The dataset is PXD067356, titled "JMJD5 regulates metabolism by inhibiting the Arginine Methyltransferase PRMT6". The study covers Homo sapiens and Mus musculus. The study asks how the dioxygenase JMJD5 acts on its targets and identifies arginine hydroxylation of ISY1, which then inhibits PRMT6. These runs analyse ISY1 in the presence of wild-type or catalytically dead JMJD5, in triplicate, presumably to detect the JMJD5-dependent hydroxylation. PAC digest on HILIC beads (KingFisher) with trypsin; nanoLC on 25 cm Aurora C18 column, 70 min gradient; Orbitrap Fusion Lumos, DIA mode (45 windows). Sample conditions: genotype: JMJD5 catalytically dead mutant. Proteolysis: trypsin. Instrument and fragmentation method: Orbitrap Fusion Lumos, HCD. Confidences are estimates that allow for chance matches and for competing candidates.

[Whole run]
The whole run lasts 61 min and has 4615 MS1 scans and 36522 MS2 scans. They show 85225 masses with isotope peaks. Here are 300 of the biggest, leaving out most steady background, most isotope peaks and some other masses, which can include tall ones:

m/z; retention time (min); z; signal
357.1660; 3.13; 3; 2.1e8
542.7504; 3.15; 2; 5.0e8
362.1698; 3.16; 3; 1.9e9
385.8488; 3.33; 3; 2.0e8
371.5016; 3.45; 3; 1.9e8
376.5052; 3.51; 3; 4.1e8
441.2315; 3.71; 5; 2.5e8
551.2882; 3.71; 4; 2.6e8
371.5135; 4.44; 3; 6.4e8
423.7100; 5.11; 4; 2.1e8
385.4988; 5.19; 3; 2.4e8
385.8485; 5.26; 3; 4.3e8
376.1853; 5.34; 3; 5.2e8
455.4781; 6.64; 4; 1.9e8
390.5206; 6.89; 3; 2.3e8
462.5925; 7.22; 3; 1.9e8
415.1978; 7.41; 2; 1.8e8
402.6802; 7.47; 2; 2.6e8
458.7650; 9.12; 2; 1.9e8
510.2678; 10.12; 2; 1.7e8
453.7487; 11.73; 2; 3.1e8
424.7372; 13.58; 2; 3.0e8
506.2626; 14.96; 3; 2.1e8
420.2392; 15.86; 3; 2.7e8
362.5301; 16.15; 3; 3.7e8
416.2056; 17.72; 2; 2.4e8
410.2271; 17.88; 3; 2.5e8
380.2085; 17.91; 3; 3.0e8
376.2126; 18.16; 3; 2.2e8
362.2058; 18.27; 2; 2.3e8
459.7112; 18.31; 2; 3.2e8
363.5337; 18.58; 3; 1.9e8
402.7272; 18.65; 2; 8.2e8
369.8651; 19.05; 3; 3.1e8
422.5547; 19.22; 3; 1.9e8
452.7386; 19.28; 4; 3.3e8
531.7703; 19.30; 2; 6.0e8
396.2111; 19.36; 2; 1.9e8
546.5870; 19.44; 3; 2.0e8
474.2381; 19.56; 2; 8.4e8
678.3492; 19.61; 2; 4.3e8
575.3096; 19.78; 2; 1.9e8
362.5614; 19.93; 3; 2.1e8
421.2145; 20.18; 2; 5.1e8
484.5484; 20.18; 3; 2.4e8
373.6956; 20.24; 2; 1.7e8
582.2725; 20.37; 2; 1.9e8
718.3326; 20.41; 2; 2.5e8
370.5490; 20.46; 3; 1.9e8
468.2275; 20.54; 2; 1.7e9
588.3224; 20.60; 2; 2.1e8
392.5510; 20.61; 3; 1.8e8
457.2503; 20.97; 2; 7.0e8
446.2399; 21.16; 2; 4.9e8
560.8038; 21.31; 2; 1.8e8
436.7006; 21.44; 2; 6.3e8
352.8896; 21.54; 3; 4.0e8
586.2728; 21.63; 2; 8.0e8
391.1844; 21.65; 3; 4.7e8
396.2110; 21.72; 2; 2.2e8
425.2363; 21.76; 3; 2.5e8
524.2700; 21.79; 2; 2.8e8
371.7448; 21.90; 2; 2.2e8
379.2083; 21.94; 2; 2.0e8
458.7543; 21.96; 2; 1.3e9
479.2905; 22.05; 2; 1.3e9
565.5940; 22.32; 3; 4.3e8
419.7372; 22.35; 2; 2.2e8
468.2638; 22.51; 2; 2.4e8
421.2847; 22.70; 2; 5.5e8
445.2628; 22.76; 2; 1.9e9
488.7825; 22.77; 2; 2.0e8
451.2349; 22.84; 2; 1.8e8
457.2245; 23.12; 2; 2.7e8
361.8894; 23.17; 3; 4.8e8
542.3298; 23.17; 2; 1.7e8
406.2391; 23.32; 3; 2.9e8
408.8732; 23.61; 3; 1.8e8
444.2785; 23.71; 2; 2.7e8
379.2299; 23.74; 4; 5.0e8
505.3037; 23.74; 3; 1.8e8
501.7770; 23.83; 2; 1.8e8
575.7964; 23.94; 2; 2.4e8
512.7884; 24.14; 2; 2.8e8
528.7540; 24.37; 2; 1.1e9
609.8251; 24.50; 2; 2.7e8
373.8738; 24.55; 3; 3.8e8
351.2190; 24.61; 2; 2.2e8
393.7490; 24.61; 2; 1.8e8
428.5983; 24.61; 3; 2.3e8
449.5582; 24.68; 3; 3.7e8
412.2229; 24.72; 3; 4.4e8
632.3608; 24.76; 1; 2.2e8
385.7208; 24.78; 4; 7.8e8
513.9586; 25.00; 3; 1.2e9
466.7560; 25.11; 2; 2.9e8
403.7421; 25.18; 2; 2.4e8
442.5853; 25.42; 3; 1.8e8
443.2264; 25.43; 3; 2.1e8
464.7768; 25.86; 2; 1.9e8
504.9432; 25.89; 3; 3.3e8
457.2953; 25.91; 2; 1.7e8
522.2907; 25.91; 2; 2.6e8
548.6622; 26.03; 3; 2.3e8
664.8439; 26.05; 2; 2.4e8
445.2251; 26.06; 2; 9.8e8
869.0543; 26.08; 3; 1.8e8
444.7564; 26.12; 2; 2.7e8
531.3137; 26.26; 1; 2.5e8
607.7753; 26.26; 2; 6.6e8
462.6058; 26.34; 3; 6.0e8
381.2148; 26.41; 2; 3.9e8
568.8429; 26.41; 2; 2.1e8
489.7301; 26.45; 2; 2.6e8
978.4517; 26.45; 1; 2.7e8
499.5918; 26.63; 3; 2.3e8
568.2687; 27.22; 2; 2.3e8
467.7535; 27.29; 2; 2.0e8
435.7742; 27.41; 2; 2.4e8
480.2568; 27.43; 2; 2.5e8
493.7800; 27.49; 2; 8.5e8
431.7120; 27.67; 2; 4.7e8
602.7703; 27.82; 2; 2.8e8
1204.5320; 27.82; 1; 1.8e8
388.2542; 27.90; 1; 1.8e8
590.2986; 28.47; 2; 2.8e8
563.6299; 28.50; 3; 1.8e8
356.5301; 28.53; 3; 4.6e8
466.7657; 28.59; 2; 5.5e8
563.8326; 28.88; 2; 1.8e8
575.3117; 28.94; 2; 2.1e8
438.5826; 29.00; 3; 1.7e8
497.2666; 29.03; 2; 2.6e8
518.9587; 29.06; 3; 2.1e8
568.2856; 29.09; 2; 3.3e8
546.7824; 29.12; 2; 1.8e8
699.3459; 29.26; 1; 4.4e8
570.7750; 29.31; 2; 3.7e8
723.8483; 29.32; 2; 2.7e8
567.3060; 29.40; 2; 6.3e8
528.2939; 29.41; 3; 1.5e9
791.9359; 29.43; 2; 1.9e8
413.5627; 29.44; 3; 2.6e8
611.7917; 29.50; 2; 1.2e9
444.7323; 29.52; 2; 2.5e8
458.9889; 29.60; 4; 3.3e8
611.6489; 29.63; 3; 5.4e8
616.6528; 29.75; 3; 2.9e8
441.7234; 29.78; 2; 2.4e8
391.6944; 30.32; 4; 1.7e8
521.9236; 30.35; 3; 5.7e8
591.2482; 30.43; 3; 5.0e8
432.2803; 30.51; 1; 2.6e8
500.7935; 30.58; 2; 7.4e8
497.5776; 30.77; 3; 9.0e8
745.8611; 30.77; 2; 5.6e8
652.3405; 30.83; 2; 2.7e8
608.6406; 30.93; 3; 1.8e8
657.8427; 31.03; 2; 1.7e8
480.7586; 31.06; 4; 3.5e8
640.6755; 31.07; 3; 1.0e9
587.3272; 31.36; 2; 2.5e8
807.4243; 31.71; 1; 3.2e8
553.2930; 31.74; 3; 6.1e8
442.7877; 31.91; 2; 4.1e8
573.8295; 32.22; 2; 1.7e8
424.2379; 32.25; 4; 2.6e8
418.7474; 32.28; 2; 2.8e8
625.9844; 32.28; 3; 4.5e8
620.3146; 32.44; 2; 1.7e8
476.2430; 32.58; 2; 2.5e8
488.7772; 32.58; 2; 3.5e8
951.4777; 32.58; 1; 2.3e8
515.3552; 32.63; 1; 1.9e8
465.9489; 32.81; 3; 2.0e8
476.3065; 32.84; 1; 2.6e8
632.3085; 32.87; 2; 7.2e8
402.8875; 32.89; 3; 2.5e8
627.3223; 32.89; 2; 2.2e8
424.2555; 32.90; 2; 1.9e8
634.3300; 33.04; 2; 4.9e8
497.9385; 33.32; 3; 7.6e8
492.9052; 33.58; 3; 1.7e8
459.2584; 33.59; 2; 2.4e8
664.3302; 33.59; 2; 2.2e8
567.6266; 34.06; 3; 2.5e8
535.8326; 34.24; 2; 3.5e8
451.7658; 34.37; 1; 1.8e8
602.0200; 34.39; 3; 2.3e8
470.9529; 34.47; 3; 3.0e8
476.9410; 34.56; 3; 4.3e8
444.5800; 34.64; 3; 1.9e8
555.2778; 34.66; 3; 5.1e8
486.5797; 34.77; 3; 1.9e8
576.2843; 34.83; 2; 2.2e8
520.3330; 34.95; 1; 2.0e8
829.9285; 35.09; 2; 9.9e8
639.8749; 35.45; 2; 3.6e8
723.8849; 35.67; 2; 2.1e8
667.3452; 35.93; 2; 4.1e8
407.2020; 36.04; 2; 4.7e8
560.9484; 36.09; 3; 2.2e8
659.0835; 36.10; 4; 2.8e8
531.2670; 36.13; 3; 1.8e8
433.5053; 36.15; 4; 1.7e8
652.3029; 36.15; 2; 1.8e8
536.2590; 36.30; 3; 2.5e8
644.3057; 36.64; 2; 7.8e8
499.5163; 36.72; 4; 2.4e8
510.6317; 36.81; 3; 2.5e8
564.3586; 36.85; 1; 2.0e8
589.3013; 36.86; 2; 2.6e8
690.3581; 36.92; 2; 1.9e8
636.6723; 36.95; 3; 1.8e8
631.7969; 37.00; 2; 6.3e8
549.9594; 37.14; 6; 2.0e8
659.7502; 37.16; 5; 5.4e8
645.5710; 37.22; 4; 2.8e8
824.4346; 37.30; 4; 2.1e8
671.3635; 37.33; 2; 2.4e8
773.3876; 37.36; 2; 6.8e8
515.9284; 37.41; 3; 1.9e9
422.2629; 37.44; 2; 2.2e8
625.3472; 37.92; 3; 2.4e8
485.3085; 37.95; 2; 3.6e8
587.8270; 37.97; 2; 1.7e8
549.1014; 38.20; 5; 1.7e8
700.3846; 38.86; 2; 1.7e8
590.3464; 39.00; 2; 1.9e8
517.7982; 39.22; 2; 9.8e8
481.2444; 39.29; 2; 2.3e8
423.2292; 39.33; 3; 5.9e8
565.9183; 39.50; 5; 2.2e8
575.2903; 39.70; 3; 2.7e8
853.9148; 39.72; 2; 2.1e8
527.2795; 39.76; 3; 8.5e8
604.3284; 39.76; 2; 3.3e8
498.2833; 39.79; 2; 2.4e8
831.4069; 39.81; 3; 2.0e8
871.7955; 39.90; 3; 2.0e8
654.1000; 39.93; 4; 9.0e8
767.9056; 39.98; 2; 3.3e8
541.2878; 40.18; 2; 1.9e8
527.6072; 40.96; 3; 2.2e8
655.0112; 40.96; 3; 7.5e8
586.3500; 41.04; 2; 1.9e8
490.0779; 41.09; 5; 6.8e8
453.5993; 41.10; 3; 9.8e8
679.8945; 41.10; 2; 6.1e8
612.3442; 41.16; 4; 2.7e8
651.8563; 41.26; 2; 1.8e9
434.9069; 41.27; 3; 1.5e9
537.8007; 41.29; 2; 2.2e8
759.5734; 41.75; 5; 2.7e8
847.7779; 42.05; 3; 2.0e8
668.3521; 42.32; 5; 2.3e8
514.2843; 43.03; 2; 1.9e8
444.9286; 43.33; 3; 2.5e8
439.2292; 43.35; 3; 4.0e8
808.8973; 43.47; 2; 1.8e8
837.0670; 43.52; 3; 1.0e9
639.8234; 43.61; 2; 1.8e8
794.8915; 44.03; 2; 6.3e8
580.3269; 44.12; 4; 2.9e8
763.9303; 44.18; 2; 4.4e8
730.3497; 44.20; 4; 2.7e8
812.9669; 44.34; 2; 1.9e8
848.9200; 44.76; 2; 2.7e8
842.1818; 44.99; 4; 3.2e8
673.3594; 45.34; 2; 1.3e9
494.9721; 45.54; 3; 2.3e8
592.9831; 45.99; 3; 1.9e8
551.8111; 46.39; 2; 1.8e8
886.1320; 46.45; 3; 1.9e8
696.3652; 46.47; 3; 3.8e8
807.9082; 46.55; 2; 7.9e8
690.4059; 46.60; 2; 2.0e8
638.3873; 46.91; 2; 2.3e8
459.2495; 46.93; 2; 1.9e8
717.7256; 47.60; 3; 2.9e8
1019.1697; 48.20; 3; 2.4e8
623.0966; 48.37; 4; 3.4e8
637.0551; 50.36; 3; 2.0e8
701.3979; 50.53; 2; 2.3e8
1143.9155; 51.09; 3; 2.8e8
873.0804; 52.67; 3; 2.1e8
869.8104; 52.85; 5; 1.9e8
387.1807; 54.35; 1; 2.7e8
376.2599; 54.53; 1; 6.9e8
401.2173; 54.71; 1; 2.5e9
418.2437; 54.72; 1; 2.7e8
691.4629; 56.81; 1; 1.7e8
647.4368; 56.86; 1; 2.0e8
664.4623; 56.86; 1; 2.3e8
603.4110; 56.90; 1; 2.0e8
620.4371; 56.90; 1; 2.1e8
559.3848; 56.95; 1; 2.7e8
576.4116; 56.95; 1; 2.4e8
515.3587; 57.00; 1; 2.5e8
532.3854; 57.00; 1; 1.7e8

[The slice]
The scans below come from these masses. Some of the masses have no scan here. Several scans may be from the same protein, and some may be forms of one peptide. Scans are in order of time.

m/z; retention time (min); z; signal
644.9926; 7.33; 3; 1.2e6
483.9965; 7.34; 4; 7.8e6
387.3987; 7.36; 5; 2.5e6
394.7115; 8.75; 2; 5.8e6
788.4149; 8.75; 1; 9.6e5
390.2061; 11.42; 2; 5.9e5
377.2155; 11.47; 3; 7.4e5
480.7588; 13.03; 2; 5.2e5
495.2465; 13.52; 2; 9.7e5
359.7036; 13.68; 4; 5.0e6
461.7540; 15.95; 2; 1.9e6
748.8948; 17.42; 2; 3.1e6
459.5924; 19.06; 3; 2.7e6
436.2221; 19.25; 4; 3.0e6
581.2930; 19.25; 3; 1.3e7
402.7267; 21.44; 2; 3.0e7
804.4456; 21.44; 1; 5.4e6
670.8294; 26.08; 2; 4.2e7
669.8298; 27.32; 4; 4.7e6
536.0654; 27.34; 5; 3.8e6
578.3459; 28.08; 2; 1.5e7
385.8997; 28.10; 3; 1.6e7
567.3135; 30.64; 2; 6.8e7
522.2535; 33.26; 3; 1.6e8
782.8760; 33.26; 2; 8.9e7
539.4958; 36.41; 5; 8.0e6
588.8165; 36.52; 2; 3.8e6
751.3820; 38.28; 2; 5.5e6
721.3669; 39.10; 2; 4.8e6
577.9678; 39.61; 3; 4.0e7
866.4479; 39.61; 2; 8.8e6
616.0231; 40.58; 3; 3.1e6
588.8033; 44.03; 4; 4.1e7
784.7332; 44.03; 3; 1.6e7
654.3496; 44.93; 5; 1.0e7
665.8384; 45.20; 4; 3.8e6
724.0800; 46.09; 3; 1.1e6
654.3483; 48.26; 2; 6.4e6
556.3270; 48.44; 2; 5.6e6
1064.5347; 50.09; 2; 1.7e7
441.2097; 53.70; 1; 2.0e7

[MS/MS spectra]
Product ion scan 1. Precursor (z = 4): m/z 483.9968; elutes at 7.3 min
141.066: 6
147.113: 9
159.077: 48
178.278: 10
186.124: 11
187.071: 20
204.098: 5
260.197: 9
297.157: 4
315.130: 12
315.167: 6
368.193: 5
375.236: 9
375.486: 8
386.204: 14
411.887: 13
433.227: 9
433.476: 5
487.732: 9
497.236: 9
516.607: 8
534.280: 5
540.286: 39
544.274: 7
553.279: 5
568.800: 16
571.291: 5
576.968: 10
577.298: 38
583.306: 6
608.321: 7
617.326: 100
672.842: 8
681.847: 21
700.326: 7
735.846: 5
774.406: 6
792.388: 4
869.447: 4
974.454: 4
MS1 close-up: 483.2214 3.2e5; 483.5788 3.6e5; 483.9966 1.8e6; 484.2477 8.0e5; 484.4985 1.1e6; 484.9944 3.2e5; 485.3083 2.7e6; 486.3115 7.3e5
Possible peptides: {"DAQAGKEPGGSRAHSSHLK": "very strong"}
Labelled peaks: y1 at 147.113, a2 at 159.077, internal GK at 186.124, b2 at 187.071, y2 at 260.197, internal GKE-18 at 297.157, b3 at 315.130, internal GKE at 315.167, internal AGKE at 386.204, y12^3+ at 411.887, y15^3+ at 516.607, y10^2+ at 540.286, b6-18 at 553.279, y11^2+ at 568.800, y12-18^2+ at 608.321, y12^2+ at 617.326, y13-18^2+ at 672.842, y13^2+ at 681.847, b7 at 700.326, y15^2+ at 774.406

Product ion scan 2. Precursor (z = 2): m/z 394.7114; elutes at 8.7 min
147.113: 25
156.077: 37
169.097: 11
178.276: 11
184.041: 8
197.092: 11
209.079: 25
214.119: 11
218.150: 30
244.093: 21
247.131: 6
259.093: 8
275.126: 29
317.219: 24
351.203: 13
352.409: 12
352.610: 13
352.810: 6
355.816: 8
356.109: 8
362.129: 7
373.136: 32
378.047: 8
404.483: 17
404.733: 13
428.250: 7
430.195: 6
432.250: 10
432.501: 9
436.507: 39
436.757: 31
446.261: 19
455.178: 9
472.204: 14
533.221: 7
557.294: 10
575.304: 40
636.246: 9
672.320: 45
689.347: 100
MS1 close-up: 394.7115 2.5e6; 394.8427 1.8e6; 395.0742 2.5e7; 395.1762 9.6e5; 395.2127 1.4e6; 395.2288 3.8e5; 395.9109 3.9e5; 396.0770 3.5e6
Possible peptides: {"VNEEVAK": "very strong"}
Labelled peaks: y1 at 147.113, b2-17 at 197.092, b2 at 214.119, y2 at 218.150, internal NE at 244.093, internal EE at 259.093, y3 at 317.219, internal NEE at 373.136, y4-18 at 428.250, y4 at 446.261, b4-17 at 455.178, b4 at 472.204, y5-18 at 557.294, y5 at 575.304, y6-17 at 672.320, y6 at 689.347

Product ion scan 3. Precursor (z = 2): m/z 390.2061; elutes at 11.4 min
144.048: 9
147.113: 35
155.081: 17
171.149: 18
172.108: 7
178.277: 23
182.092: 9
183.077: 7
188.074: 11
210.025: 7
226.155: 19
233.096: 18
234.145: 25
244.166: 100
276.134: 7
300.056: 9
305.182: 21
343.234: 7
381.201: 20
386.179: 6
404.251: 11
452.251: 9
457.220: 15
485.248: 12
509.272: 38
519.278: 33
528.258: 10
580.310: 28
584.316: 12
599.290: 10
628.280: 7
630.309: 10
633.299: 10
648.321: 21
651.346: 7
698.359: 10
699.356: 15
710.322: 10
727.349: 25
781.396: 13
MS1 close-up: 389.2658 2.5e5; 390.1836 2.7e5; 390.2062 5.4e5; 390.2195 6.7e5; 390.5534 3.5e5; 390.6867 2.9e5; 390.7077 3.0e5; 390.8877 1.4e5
Possible peptides: {"QAAGFASK": "very strong"}
Labelled peaks: y1 at 147.113, a2 at 172.108, b2-18 at 182.092, b2-17 at 183.077, y2 at 234.145, internal AGF at 276.134, y3 at 305.182, parent-18^2+ at 381.201, y4 at 452.251, b5-18 at 457.220, y5 at 509.272, b6-18 at 528.258, y6 at 580.310, b7 at 633.299, y7 at 651.346

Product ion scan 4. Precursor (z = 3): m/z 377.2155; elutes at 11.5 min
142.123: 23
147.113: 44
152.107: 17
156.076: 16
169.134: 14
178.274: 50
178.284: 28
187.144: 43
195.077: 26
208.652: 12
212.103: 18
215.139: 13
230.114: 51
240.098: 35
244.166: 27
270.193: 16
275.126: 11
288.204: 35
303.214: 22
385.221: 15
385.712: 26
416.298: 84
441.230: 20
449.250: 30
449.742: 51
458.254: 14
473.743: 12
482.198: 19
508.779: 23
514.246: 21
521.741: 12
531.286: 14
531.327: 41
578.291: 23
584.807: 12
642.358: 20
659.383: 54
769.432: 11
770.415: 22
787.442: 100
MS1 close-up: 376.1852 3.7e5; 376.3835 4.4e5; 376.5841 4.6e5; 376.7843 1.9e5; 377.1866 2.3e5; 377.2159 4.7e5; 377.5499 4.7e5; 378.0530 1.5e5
Possible peptides: {"LTQQQDIRK": "very strong"}
Labelled peaks: y1 at 147.113, a2 at 187.144, y3^2+ at 208.652, internal TQ-18 at 212.103, b2 at 215.139, internal TQ at 230.114, internal IR at 270.193, y2 at 303.214, y6-18^2+ at 385.221, y6-17^2+ at 385.712, y3 at 416.298, y7-18^2+ at 449.250, y7-17^2+ at 449.742, y7^2+ at 458.254, y8^2+ at 508.779, y4 at 531.327, y5-17 at 642.358, y5 at 659.383, y6-18 at 769.432, y6-17 at 770.415, y6 at 787.442

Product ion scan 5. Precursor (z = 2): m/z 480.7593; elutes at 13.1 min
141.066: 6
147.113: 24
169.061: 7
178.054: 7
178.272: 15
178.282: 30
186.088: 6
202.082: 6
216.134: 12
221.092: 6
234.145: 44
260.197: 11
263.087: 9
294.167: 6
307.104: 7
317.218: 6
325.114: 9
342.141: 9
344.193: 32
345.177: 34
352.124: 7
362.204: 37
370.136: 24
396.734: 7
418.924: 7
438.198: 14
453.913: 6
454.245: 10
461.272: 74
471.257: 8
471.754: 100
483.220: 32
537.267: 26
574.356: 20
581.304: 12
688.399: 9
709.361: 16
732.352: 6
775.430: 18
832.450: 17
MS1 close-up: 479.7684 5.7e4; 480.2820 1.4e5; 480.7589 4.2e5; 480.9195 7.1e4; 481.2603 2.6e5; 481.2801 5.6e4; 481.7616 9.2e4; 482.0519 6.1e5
Possible peptides: {"QGSNLVQSK": "very strong"}
Labelled peaks: y1 at 147.113, b2-17 at 169.061, b2 at 186.088, internal SN at 202.082, y2-18 at 216.134, y2 at 234.145, y3-18 at 344.193, y3-17 at 345.177, y3 at 362.204, b4-17 at 370.136, y4 at 461.272, parent-18^2+ at 471.754, b5-17 at 483.220, y5 at 574.356, b6-18 at 581.304, y6 at 688.399, b7-18 at 709.361, y7 at 775.430, y8 at 832.450

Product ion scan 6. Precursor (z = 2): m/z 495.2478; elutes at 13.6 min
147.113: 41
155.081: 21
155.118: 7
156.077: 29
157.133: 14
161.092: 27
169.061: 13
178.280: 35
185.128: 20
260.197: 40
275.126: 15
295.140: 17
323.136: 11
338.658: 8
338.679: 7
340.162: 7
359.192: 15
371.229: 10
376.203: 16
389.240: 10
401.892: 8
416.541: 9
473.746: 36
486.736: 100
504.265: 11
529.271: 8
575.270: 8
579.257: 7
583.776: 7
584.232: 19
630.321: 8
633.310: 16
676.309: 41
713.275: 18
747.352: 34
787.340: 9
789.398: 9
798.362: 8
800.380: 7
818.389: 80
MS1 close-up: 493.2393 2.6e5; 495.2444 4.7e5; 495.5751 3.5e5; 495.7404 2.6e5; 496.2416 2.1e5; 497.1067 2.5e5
Possible peptides: {"[+43.0058]-KANEDELK": "strong"}
Labelled peaks: y1 at 147.113, y2 at 260.197, b3-17 at 340.162, y3-18 at 371.229, y3 at 389.240, parent-17^2+ at 486.736, y4 at 504.265, b5-17 at 584.232, y5 at 633.310, b6-17 at 713.275, y6 at 747.352, y7-18 at 800.380, y7 at 818.389

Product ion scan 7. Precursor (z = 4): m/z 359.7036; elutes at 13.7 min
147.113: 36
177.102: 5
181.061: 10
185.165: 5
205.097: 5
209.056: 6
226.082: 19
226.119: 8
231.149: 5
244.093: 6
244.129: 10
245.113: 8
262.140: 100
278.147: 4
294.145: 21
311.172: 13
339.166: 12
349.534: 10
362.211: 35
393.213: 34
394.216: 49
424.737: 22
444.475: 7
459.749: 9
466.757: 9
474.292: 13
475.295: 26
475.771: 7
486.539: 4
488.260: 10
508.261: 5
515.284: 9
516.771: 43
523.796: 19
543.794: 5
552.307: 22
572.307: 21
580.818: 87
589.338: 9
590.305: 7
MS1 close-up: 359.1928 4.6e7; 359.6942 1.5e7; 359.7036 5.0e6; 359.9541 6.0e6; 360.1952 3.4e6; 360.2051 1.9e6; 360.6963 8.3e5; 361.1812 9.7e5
Possible peptides: unidentified

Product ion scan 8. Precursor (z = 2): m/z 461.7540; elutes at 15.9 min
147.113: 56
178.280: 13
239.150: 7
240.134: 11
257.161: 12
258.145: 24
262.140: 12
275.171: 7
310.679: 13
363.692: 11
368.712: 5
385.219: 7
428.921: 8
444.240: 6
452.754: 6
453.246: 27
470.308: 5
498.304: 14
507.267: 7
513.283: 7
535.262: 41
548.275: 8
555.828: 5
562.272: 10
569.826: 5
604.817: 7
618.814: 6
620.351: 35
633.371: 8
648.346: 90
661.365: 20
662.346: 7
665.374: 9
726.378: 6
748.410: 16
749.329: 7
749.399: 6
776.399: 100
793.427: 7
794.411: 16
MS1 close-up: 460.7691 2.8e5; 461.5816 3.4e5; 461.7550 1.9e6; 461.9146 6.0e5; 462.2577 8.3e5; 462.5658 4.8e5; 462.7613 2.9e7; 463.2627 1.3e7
Possible peptides: {"LRDLYDK": "weak", "VREIYDK": "very weak"}
The evidence is split between these peptides.
Labelled peaks for the first candidate: y1 at 147.113, y2 at 262.140, b3 at 385.219, a4 at 470.308, b4 at 498.304, a5 at 633.371, b5 at 661.365, b6 at 776.399

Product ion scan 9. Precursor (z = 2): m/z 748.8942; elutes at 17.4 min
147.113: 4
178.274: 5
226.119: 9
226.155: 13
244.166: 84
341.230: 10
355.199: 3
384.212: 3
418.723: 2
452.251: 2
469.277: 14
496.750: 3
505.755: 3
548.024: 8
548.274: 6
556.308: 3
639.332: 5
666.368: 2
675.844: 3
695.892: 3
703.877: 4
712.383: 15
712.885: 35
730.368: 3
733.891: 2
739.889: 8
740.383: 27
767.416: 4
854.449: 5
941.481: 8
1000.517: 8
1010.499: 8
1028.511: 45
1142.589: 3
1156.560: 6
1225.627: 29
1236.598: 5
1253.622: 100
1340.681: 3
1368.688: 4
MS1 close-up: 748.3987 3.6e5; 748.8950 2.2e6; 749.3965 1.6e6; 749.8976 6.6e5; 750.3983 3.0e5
Possible peptides: {"RALPNNTSSSPQPK": "very strong"}
Labelled peaks: y1 at 147.113, internal PQ at 226.119, y2-18 at 226.155, y2 at 244.166, b3 at 341.230, y3-17 at 355.199, b7^2+ at 384.212, b8-18^2+ at 418.723, y4-17 at 452.251, y4 at 469.277, b10-18^2+ at 505.755, y5 at 556.308, b6 at 666.368, b13^2+ at 675.844, y7 at 730.368, parent-18^2+ at 739.889, parent-17^2+ at 740.383, b7 at 767.416, b8 at 854.449, b9 at 941.481, a10 at 1000.517, b10-18 at 1010.499, b10 at 1028.511, y11 at 1156.560, a12 at 1225.627, b12-17 at 1236.598, b12 at 1253.622, y13 at 1340.681

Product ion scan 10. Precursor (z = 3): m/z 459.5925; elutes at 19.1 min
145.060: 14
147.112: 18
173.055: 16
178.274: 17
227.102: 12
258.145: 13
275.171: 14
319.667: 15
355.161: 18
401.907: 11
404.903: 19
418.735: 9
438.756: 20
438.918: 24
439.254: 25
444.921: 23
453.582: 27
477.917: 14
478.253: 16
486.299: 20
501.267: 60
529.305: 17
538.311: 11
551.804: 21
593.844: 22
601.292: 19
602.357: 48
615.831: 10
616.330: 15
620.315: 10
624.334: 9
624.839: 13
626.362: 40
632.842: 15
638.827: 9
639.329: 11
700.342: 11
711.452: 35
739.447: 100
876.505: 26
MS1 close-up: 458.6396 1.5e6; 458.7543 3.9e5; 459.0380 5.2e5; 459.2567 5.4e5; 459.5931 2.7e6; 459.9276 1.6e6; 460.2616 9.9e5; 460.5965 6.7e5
Possible peptides: {"LRTSPALHPEQK": "strong"}
Labelled peaks: y1 at 147.112, internal PE at 227.102, y2-17 at 258.145, y2 at 275.171, y5^2+ at 319.667, internal PEQ at 355.161, b8^2+ at 438.756, y4 at 501.267, b10^2+ at 551.804, b11^2+ at 615.831, y5-18 at 620.315, b6 at 626.362, a7 at 711.452, b7 at 739.447, b8 at 876.505

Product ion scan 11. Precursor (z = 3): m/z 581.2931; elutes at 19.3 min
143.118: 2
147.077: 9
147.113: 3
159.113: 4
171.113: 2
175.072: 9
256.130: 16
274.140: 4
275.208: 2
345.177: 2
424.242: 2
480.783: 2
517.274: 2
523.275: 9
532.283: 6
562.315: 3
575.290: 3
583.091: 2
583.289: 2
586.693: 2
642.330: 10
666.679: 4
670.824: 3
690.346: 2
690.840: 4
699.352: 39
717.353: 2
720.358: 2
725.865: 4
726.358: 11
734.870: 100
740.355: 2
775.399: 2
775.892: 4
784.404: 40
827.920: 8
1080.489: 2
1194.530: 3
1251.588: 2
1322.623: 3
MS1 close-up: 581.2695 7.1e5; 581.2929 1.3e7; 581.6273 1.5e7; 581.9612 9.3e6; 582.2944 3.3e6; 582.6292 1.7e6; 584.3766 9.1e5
Possible peptides: {"SSVANC[+57.0215]YIRNSTNKK": "very strong"}
Labelled peaks: internal VA-28 at 143.118, a2 at 147.077, y1 at 147.113, internal VA at 171.113, b2 at 175.072, b3-18 at 256.130, b3 at 274.140, y2 at 275.208, b4 at 345.177, y7^2+ at 424.242, y8^2+ at 480.783, y13^3+ at 523.275, y9^2+ at 562.315, parent-18^3+ at 575.290, y10^2+ at 642.330, y11-18^2+ at 690.346, y11-17^2+ at 690.840, y11^2+ at 699.352, y12-18^2+ at 725.865, y12-17^2+ at 726.358, y12^2+ at 734.870, y13-18^2+ at 775.399, y13-17^2+ at 775.892, y13^2+ at 784.404, y14^2+ at 827.920

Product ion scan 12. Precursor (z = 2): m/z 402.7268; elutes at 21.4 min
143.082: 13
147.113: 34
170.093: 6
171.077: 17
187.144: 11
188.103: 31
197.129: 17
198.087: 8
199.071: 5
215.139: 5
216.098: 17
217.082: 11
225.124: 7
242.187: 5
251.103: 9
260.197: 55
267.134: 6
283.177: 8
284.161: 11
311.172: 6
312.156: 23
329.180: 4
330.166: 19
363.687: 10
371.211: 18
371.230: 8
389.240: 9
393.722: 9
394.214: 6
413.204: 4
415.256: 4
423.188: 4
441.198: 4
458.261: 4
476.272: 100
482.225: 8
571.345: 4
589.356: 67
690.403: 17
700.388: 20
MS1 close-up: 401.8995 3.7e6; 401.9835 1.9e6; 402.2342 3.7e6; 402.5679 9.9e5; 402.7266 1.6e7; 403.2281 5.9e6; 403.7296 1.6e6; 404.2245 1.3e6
Possible peptides: {"NTLSEIK": "very strong"}
Labelled peaks: y1 at 147.113, internal TL-28 at 187.144, a2 at 188.103, internal TL-18 at 197.129, b2-18 at 198.087, b2-17 at 199.071, internal TL at 215.139, b2 at 216.098, internal SE at 217.082, y2-18 at 242.187, y2 at 260.197, b3-18 at 311.172, b3-17 at 312.156, b3 at 329.180, internal LSE at 330.166, y3-18 at 371.230, y3 at 389.240, parent-18^2+ at 393.722, parent-17^2+ at 394.214, y4-18 at 458.261, y4 at 476.272, y5-18 at 571.345, y5 at 589.356, y6 at 690.403

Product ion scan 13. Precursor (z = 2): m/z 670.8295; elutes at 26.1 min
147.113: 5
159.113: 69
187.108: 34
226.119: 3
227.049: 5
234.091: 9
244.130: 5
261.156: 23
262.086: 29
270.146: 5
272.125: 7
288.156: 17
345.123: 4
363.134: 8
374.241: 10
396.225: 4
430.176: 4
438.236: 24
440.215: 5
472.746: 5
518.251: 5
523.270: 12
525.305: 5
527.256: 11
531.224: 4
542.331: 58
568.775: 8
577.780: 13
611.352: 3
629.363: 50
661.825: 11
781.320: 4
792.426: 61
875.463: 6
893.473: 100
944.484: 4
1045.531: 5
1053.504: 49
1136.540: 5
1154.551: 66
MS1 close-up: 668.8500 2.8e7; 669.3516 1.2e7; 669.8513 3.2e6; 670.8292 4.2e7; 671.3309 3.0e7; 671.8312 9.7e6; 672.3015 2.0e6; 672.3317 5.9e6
Possible peptides: {"SVTC[+57.0215]TYSPALNK": "very strong"}
Labelled peaks: y1 at 147.113, a2 at 159.113, b2 at 187.108, internal TC[+57.0215]-28 at 234.091, y2-17 at 244.130, y2 at 261.156, internal TC[+57.0215] at 262.086, b3-18 at 270.146, b3 at 288.156, internal TC[+57.0215]T-18 at 345.123, internal TC[+57.0215]T at 363.134, y3 at 374.241, internal PALN at 396.225, b4-18 at 430.176, y8-18^2+ at 438.236, y9-18^2+ at 518.251, y5-17 at 525.305, y9^2+ at 527.256, b5-18 at 531.224, y5 at 542.331, y10-18^2+ at 568.775, y10^2+ at 577.780, y6-18 at 611.352, y6 at 629.363, parent-18^2+ at 661.825, b7-18 at 781.320, y7 at 792.426, y8-18 at 875.463, y8 at 893.473, y9 at 1053.504, y10-18 at 1136.540, y10 at 1154.551

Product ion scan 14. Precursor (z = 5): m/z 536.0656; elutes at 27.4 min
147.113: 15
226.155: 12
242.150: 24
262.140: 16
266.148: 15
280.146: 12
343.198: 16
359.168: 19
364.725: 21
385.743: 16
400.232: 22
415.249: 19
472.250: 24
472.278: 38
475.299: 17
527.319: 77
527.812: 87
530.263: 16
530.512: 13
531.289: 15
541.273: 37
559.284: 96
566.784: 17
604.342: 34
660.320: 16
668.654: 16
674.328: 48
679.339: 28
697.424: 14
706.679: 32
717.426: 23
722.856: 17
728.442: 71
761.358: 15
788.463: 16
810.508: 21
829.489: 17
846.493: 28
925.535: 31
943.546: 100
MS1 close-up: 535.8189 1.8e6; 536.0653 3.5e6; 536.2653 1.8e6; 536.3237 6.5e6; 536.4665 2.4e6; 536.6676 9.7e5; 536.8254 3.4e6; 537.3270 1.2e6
Possible peptides: {"SRDLSPPDNHLSPQNDDALETRAK": "very strong"}
Labelled peaks: y1 at 147.113, b5^2+ at 280.146, b3 at 359.168, b4 at 472.250, y4 at 475.299, a5 at 531.289, b5-18 at 541.273, b5 at 559.284, y10^2+ at 566.784, y5 at 604.342, b12^2+ at 660.320, y18^3+ at 674.328, y12^2+ at 679.339, y19^3+ at 706.679, y6 at 717.426, y13^2+ at 722.856, y7 at 788.463
Looks chimeric with: KPSLTAVIDK, charge 2, m/z 536.32; its peaks: b2 at 226.155, y2 at 262.140, b5 at 527.319, b7 at 697.424, b8 at 810.508, y8 at 846.493, b9 at 925.535, y9 at 943.546

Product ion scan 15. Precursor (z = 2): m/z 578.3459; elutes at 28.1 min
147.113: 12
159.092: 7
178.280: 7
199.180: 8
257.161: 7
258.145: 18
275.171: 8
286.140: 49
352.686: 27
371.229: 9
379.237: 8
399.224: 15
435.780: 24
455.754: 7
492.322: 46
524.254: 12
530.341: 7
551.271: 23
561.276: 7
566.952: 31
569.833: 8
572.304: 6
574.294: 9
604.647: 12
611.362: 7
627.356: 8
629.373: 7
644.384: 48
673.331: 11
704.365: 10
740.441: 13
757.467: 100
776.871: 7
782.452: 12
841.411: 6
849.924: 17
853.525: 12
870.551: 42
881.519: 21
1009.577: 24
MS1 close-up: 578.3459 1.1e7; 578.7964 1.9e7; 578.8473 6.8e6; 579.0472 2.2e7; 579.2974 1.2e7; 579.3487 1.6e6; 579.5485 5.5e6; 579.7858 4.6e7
Possible peptides: {"GDLLLNRVQK": "very strong"}
Labelled peaks: y1 at 147.113, y2-18 at 257.161, a3 at 258.145, y2 at 275.171, b3 at 286.140, a4 at 371.229, y6^2+ at 379.237, b4 at 399.224, y7^2+ at 435.780, y8^2+ at 492.322, y4 at 530.341, parent-17^2+ at 569.833, y5-17 at 627.356, y5 at 644.384, y6-17 at 740.441, y6 at 757.467, b7 at 782.452, y7-17 at 853.525, y7 at 870.551, b8 at 881.519, b9 at 1009.577

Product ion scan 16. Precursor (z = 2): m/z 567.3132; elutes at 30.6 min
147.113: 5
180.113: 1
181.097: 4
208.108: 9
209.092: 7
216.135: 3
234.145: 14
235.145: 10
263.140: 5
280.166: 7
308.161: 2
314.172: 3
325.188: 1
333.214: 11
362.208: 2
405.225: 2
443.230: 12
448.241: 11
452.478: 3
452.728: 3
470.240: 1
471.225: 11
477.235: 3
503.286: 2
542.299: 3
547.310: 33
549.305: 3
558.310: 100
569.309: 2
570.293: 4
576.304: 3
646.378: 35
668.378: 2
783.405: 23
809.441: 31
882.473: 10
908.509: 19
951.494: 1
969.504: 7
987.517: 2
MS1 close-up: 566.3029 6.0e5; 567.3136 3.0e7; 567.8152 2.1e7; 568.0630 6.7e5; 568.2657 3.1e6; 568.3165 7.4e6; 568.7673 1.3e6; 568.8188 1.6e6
Possible peptides: {"QPVYVVDVSK": "very strong"}
Labelled peaks: y1 at 147.113, b2-18 at 208.108, b2-17 at 209.092, y2-18 at 216.135, y2 at 234.145, internal VY-28 at 235.145, internal VY at 263.140, b3-17 at 308.161, internal VVD at 314.172, b3 at 325.188, y3 at 333.214, internal VYV at 362.208, y7^2+ at 405.225, y4 at 448.241, b4-18 at 470.240, b4-17 at 471.225, internal YVVD at 477.235, y9^2+ at 503.286, y5 at 547.310, parent-18^2+ at 558.310, b5-18 at 569.309, b5-17 at 570.293, y6 at 646.378, b6-18 at 668.378, b7-18 at 783.405, y7 at 809.441, b8-18 at 882.473, y8 at 908.509, b9-18 at 969.504, b9 at 987.517

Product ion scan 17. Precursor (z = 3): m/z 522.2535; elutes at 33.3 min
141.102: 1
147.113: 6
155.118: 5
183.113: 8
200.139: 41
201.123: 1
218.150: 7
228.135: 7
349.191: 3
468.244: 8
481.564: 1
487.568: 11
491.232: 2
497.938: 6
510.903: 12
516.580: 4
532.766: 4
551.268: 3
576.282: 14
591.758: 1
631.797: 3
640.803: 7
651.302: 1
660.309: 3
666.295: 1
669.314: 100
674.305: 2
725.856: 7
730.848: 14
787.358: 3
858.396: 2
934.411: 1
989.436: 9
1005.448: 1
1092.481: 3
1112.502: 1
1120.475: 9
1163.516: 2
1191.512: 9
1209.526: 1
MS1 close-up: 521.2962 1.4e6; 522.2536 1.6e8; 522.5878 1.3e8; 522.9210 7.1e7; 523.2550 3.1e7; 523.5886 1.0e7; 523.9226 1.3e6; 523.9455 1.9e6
Possible peptides: {"NLGESEIRDAMMAK": "very strong"}
Labelled peaks: y1 at 147.113, a2 at 200.139, y2-17 at 201.123, y2 at 218.150, b2 at 228.135, y3 at 349.191, y8^2+ at 468.244, parent-17^3+ at 516.580, y9^2+ at 532.766, y5 at 551.268, y10^2+ at 576.282, y11-18^2+ at 631.797, y11^2+ at 640.803, y12-18^2+ at 660.309, y6 at 666.295, y12^2+ at 669.314, b12^2+ at 674.305, y13^2+ at 725.856

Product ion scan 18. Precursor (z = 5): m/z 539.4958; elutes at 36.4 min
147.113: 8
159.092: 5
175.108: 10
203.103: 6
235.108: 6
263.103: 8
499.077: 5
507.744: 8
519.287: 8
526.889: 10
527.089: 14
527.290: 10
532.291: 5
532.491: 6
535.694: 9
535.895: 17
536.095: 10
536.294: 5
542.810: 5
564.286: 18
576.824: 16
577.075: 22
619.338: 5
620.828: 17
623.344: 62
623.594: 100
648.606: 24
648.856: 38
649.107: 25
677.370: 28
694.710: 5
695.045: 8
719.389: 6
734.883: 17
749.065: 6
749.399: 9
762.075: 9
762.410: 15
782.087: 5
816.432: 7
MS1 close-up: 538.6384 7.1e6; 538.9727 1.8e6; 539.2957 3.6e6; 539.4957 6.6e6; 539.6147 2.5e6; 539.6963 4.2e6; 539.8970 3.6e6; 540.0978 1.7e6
Possible peptides: none found

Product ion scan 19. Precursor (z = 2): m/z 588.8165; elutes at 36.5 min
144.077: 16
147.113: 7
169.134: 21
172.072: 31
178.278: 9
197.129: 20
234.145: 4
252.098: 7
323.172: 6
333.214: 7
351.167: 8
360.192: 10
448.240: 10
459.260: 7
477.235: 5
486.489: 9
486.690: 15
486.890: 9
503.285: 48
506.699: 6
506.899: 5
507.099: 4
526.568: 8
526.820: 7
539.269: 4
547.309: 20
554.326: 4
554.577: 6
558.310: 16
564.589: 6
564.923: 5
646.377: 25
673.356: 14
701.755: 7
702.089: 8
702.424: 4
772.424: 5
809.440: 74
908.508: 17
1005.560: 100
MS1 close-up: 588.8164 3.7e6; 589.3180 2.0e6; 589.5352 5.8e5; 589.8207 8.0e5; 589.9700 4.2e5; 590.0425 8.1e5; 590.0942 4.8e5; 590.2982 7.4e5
Compared with scan 16, the neutral mass is about 43.01 Da heavier. Recurring here: that scan's y2, y3, y4, y5, y6, y7, y8 and y9^2+.
Possible peptides: {"[+43.0058]-QPVYVVDVSK": "strong"}
Labelled peaks: a1 at 144.077, y1 at 147.113, internal PV-28 at 169.134, b1 at 172.072, internal PV at 197.129, y2 at 234.145, b2-17 at 252.098, y3 at 333.214, b3-17 at 351.167, internal PVY at 360.192, y4 at 448.240, internal PVYV at 459.260, internal YVVD at 477.235, y9^2+ at 503.285, y5 at 547.309, y6 at 646.377, internal PVYVVD at 673.356, y7 at 809.440, y8 at 908.508, y9 at 1005.560

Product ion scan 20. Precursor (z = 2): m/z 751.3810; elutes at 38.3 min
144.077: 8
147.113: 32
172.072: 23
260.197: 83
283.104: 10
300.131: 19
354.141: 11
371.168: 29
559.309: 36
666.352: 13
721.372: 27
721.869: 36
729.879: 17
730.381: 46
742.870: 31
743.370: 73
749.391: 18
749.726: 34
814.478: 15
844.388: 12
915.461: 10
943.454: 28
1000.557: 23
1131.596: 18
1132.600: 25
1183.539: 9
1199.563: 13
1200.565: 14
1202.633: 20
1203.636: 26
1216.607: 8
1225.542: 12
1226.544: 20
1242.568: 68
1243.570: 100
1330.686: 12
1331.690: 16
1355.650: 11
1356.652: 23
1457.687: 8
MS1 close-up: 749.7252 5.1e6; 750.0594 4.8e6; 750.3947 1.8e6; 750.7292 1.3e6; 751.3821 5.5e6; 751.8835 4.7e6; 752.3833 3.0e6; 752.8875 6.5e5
Possible peptides: {"[+43.0058]-QQAMWRVPSDLK": "strong"}
Labelled peaks: a1 at 144.077, y1 at 147.113, b1 at 172.072, y2 at 260.197, b2-17 at 283.104, b2 at 300.131, b3-17 at 354.141, b3 at 371.168, y5 at 559.309, parent-17^2+ at 742.870, y7 at 814.478, b6 at 844.388, a7 at 915.461, b7 at 943.454, y8 at 1000.557, y9 at 1131.596, y9 13C at 1132.600, y10 at 1202.633, y10 13C at 1203.636, b10-17 at 1225.542, b10 at 1242.568, b10 13C at 1243.570, y11 at 1330.686, y11 13C at 1331.690, b11 at 1355.650

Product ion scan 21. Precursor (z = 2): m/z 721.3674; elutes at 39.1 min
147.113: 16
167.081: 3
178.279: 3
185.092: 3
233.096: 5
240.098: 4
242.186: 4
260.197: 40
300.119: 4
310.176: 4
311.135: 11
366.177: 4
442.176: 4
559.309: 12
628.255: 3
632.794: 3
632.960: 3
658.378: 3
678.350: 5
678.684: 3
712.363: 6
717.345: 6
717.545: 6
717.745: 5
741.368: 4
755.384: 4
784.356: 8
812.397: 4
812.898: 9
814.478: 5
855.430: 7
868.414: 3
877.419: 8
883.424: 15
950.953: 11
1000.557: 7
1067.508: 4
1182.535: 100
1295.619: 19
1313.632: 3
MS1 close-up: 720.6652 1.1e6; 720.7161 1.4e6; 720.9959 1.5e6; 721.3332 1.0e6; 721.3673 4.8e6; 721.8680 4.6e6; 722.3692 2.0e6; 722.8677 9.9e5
Compared with scan 20, this peptide measures about 60.03 Da lighter. Recurring here: scan 20's y1, y2, y5, y7 and y8. Moved by the same mass: scan 20's b2 to 240.098, b3 to 311.135, b6 to 784.356, b7 to 883.424, b10 to 1182.535.
Possible peptides: {"[-17.0265]-QQAMWRVPSDLK": "very strong"}
Labelled peaks: y1 at 147.113, internal PS-18 at 167.081, internal PS at 185.092, b2 at 240.098, y2-18 at 242.186, y2 at 260.197, internal PSD at 300.119, b3 at 311.135, b4 at 442.176, y5 at 559.309, b5 at 628.255, y6 at 658.378, parent-18^2+ at 712.363, b6 at 784.356, y7 at 814.478, a7 at 855.430, b7 at 883.424, y8 at 1000.557, b9 at 1067.508, b10 at 1182.535, b11 at 1295.619

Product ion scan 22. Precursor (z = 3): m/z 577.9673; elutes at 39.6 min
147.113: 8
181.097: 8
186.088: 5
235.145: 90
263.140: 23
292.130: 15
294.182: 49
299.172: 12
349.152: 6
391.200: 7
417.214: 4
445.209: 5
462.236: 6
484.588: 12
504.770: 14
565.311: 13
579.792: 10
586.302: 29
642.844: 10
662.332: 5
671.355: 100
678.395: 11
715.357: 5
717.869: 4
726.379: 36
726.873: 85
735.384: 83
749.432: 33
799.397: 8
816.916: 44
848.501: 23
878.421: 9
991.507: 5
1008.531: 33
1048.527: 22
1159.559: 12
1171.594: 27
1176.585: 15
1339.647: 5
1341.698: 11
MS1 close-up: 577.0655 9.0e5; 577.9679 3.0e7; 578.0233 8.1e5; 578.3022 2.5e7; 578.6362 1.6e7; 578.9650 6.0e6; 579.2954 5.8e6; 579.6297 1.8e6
Possible peptides: {"VYQGLYC[+57.0215]VAIRDFK": "very strong"}
Labelled peaks: y1 at 147.113, internal QG at 186.088, a2 at 235.145, b2 at 263.140, internal YQ at 292.130, y2 at 294.182, internal QGL at 299.172, internal YQG at 349.152, b3 at 391.200, internal YQGL at 462.236, y8^2+ at 504.770, y4 at 565.311, y9^2+ at 586.302, y10^2+ at 642.844, y11^2+ at 671.355, y5 at 678.395, y12-18^2+ at 726.379, y12-17^2+ at 726.873, y12^2+ at 735.384, y6 at 749.432, y13^2+ at 816.916, y7 at 848.501, y8-17 at 991.507, y8 at 1008.531, y9 at 1171.594, y11 at 1341.698

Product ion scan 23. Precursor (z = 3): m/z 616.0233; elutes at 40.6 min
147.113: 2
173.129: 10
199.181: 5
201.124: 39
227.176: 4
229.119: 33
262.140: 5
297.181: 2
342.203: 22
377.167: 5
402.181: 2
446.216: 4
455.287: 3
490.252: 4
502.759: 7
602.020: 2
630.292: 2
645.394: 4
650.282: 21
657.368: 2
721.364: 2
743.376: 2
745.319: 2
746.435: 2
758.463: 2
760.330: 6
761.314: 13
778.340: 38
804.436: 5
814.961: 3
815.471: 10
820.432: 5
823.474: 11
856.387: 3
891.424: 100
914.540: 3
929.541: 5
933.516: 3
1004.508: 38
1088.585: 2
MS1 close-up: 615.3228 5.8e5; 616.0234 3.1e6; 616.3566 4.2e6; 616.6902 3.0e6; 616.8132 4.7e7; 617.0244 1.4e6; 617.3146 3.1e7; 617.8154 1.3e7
Possible peptides: {"SINSRVFIGNLNTALVK": "moderate", "SINSRVFIGNLNTAIVK": "very weak"}
The sequence fits with Ile and with Leu.
Labelled peaks for the first candidate: y1 at 147.113, a2 at 173.129, b2 at 201.124, y6 at 645.394, b6 at 657.368, b7 at 804.436, y15-17^2+ at 814.961, y15^2+ at 823.474, y9 at 929.541, b10 at 1088.585

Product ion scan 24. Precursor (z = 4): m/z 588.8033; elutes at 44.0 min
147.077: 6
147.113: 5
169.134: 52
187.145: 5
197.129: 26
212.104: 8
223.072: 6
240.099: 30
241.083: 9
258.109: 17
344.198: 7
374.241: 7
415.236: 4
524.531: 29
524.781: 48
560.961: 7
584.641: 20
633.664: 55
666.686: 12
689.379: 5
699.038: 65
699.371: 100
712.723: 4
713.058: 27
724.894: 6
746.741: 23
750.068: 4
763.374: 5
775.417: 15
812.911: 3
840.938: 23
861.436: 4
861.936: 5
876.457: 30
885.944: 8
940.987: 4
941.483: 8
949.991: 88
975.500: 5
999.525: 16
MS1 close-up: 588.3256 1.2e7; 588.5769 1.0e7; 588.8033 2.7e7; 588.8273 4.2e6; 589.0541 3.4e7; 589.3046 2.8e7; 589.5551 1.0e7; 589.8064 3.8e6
Possible peptides: {"EQPVFAMTGLRWGSFRDAGVK": "strong"}
Labelled peaks: y1 at 147.113, internal PV-28 at 169.134, internal PV at 197.129, b2-18 at 240.099, b2-17 at 241.083, b2 at 258.109, internal PVF at 344.198, y4 at 374.241, internal PVFA at 415.236, y19^4+ at 524.531, y19^4+ 13C at 524.781, y15^3+ at 560.961, y16^3+ at 584.641, y17^3+ at 633.664, y18^3+ at 666.686, y19^3+ at 699.038, y19^3+ 13C at 699.371, y13^2+ at 724.894, y14^2+ at 775.417, y15^2+ at 840.938, y16^2+ at 876.457, y17-18^2+ at 940.987, y17-17^2+ at 941.483, y17^2+ at 949.991, y18^2+ at 999.525

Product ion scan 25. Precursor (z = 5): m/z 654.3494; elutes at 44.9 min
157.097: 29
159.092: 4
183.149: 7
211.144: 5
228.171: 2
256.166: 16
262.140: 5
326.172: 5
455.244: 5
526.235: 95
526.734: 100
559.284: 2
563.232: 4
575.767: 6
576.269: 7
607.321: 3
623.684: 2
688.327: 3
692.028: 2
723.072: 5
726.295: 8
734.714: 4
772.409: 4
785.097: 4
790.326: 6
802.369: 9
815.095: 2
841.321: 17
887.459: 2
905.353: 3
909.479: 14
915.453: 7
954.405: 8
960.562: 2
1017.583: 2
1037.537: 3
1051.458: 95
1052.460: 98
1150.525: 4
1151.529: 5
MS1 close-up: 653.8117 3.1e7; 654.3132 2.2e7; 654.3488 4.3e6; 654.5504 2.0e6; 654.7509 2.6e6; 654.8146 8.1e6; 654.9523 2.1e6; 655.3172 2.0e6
Possible peptides: {"DRSSIENLWGLQPRPPASLLQPTASYSRK": "strong"}
Labelled peaks: imm(W) at 159.092, y8^2+ at 455.244, b5 at 559.284, y17^3+ at 623.684, b6 at 688.327, y20^3+ at 723.072, y21^3+ at 785.097, b7 at 802.369, a8 at 887.459, y8 at 909.479, b8 at 915.453, y9 at 1037.537

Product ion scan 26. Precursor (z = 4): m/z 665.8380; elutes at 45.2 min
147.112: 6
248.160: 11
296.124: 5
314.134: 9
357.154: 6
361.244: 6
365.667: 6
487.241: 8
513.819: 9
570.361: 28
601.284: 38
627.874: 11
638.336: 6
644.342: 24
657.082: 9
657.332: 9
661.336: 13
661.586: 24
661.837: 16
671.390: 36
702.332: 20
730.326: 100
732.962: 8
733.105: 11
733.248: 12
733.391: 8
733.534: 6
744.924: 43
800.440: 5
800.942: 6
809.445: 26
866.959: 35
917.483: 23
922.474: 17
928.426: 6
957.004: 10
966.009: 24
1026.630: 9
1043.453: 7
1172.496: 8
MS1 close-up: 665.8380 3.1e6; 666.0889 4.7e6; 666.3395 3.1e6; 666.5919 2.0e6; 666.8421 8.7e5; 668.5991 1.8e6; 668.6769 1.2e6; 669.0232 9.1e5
Possible peptides: {"RWSGNEPTDEFSDLPLRVAEITK": "very strong"}
Labelled peaks: y1 at 147.112, y2 at 248.160, internal PTD-18 at 296.124, internal PTD at 314.134, b6-17^2+ at 357.154, y3 at 361.244, b6^2+ at 365.667, b4 at 487.241, y9^2+ at 513.819, y10^2+ at 570.361, b5 at 601.284, y11^2+ at 627.874, y17^3+ at 644.342, parent-18^4+ at 661.336, parent-17^4+ at 661.586, parent-17^4+ 13C at 661.837, y12^2+ at 671.390, a6 at 702.332, b6 at 730.326, y13^2+ at 744.924, y14-18^2+ at 800.440, y14-18^2+ 13C at 800.942, y14^2+ at 809.445, y15^2+ at 866.959, y16^2+ at 917.483, b8 at 928.426, y17-18^2+ at 957.004, y17^2+ at 966.009, y9 at 1026.630, b9 at 1043.453, b10 at 1172.496

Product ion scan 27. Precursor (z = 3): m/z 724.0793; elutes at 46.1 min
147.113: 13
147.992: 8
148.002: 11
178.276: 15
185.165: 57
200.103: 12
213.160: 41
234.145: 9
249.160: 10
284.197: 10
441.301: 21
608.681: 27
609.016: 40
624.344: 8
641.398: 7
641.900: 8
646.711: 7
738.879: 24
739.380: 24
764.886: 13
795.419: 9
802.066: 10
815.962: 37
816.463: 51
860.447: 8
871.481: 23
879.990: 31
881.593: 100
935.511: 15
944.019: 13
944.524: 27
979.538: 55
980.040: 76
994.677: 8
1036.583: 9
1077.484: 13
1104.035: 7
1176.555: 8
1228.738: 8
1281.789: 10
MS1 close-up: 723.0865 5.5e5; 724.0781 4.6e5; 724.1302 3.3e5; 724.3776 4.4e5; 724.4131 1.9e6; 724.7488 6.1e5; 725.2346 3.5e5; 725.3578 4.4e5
Possible peptides: {"VLAQQGEYSEAIPILRAALK": "strong"}
Labelled peaks: y1 at 147.113, a2 at 185.165, internal AQ at 200.103, b2 at 213.160, b3 at 284.197, y8^2+ at 441.301, y12^2+ at 641.398, y12^2+ 13C at 641.900, y15^2+ at 815.962, y15^2+ 13C at 816.463, y16-17^2+ at 871.481, y16^2+ at 879.990, y8 at 881.593, y17-17^2+ at 935.511, y17^2+ at 944.019, y17^2+ 13C at 944.524, y18^2+ at 979.538, y18^2+ 13C at 980.040, y9 at 994.677, b11 at 1176.555, y12 at 1281.789

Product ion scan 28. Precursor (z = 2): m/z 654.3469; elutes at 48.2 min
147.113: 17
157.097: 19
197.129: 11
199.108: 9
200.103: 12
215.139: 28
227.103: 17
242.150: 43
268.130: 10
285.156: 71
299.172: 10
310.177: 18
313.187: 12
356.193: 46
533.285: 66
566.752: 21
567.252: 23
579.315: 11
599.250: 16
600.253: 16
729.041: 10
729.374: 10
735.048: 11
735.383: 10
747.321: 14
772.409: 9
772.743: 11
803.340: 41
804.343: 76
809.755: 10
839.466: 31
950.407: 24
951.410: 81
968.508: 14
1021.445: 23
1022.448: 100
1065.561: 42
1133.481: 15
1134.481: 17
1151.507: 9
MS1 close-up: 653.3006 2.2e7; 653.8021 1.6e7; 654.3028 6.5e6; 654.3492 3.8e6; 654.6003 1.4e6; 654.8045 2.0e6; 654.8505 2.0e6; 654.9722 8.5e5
Possible peptides: {"EIPEFLFGEVK": "very strong"}
Labelled peaks: y1 at 147.113, a2 at 215.139, y9^2+ at 533.285, y5 at 579.315, y7 at 839.466, y8 at 968.508, y9 at 1065.561

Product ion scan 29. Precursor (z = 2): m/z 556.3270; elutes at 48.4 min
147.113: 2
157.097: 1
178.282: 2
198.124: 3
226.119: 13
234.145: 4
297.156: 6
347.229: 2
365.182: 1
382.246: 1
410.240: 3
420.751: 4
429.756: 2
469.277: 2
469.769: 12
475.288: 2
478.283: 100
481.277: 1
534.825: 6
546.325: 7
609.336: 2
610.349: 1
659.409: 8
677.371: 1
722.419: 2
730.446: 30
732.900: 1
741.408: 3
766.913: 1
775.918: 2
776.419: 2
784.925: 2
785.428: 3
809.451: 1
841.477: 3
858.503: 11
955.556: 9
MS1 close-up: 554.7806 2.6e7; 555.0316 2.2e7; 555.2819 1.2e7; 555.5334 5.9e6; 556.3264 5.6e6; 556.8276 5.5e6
Possible peptides: {"[+43.0058]-IPQAIAQLSK": "strong"}
Labelled peaks: y1 at 147.113, b1 at 157.097, internal PQ-28 at 198.124, internal PQ at 226.119, y2 at 234.145, internal PQA at 297.156, y3 at 347.229, b3-17 at 365.182, internal PQAI at 410.240, y8-18^2+ at 420.751, y8^2+ at 429.756, y9-18^2+ at 469.277, y9-17^2+ at 469.769, y4 at 475.288, y9^2+ at 478.283, internal PQAIA at 481.277, y5 at 546.325, internal PQAIAQ at 609.336, y6 at 659.409, y7 at 730.446, y8-17 at 841.477, y8 at 858.503, y9 at 955.556

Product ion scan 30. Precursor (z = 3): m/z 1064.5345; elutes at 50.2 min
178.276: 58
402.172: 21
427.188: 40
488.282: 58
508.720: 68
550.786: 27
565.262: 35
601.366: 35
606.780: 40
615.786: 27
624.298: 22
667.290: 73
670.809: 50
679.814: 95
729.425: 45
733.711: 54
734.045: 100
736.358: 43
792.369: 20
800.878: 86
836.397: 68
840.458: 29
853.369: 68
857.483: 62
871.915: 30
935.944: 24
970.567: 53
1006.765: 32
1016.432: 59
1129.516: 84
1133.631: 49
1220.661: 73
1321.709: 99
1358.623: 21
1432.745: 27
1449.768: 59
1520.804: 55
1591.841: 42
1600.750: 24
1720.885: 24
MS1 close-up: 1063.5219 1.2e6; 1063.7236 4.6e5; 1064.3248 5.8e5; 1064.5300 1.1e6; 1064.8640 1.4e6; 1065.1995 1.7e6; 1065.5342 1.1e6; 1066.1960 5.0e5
Possible peptides: {"[+43.0058]-SRDQHWYITQLEAAQTSYIQQINNLK": "moderate"}
Labelled peaks: b3 at 402.172, b6^2+ at 427.188, y4 at 488.282, b7^2+ at 508.720, b8^2+ at 565.262, y5 at 601.366, b9-18^2+ at 606.780, b9^2+ at 615.786, b5 at 667.290, b10-18^2+ at 670.809, b10^2+ at 679.814, y6 at 729.425, b11^2+ at 736.358, b12-17^2+ at 792.369, b12^2+ at 800.878, b13^2+ at 836.397, y7-17 at 840.458, b6 at 853.369, y7 at 857.483, b14^2+ at 871.915, b15^2+ at 935.944, y8 at 970.567, b7 at 1016.432, b8 at 1129.516, y9 at 1133.631, y10 at 1220.661, y11 at 1321.709, b10 at 1358.623, y12-17 at 1432.745, y12 at 1449.768, y13 at 1520.804, y14 at 1591.841, b12 at 1600.750, y15 at 1720.885

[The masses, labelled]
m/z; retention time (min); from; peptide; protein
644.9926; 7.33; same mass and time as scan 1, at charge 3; DAQAGKEPGGSRAHSSHLK; TP53
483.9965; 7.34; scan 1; DAQAGKEPGGSRAHSSHLK; TP53
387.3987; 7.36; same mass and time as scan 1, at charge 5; DAQAGKEPGGSRAHSSHLK; TP53
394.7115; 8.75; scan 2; VNEEVAK; TRIM37
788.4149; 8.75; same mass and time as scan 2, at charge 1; VNEEVAK; TRIM37
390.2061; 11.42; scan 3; QAAGFASK; SNX29
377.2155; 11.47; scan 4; LTQQQDIRK; ETAA1
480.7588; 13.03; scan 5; QGSNLVQSK; ETAA1
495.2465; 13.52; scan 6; [+43.0058]-KANEDELK; PSMD6
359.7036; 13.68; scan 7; no label; -
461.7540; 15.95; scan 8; LRDLYDK (uncertain); -
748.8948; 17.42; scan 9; RALPNNTSSSPQPK; TP53
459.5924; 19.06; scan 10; LRTSPALHPEQK; ASCC2
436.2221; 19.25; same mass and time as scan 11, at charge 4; SSVANC[+57.0215]YIRNSTNKK; TRIM37
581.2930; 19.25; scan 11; SSVANC[+57.0215]YIRNSTNKK; TRIM37
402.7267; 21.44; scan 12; NTLSEIK; TRIM37
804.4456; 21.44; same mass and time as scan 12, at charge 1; NTLSEIK; TRIM37
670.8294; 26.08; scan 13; SVTC[+57.0215]TYSPALNK; TP53
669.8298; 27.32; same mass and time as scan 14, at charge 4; SRDLSPPDNHLSPQNDDALETRAK; TRIM37
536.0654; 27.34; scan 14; SRDLSPPDNHLSPQNDDALETRAK; TRIM37
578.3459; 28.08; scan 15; GDLLLNRVQK; PSMD6
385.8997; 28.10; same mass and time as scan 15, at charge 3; GDLLLNRVQK; PSMD6
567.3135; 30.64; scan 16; QPVYVVDVSK; NDUFA9
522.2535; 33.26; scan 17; NLGESEIRDAMMAK; PSMD6
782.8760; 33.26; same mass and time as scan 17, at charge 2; NLGESEIRDAMMAK; PSMD6
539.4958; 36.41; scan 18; no label; -
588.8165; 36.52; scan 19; [+43.0058]-QPVYVVDVSK; NDUFA9
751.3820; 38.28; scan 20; [+43.0058]-QQAMWRVPSDLK; TRIM37
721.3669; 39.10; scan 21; [-17.0265]-QQAMWRVPSDLK; TRIM37
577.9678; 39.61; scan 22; VYQGLYC[+57.0215]VAIRDFK; PSMD6
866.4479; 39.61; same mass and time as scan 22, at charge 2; VYQGLYC[+57.0215]VAIRDFK; PSMD6
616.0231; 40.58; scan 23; SINSRVFIGNLNTALVK (I or L uncertain); RALY (or a close relative)
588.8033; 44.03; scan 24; EQPVFAMTGLRWGSFRDAGVK; AGK
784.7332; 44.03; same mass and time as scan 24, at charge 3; EQPVFAMTGLRWGSFRDAGVK; AGK
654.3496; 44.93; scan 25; DRSSIENLWGLQPRPPASLLQPTASYSRK; TRIM37
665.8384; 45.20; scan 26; RWSGNEPTDEFSDLPLRVAEITK; LRCH3
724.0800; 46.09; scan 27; VLAQQGEYSEAIPILRAALK; FKBP8
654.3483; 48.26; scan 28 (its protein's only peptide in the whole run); EIPEFLFGEVK; KRBA1 (rests on one peptide)
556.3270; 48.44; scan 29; [+43.0058]-IPQAIAQLSK; NDUFA9
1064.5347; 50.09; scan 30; [+43.0058]-SRDQHWYITQLEAAQTSYIQQINNLK (uncertain); TRIM37, if the peptide is right
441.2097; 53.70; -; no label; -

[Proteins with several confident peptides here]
- Scans 1, 9 and 13: 3 peptides of Cellular tumor antigen p53 (TP53, P04637). These scans cover residues 121-132, 306-319 and 352-370 of its 393 residues.
- Scans 2, 11, 12, 14, 20, 21 and 25: 6 peptides of E3 ubiquitin-protein ligase TRIM37 (TRIM37, O94972). These scans cover residues 143-149, 450-473, 627-655, 662-673, 694-700 and 743-757 of its 964 residues. Scan 30 may belong here too.
- Scans 4 and 5: 2 peptides of Ewing's tumor-associated antigen 1 (ETAA1, Q9NY74). These scans cover residues 620-628 and 685-693 of its 926 residues.
- Scans 6, 15, 17 and 22: 4 peptides of 26S proteasome non-ATPase regulatory subunit 6 (PSMD6, Q15008). These scans cover residues 75-82, 94-107, 182-195 and 373-382 of its 389 residues.
- Scans 16, 19 and 29: 2 peptides of NADH dehydrogenase [ubiquinone] 1 alpha subcomplex subunit 9, mitochondrial (NDUFA9, Q16795). These scans cover residues 148-157 and 238-247 of its 377 residues.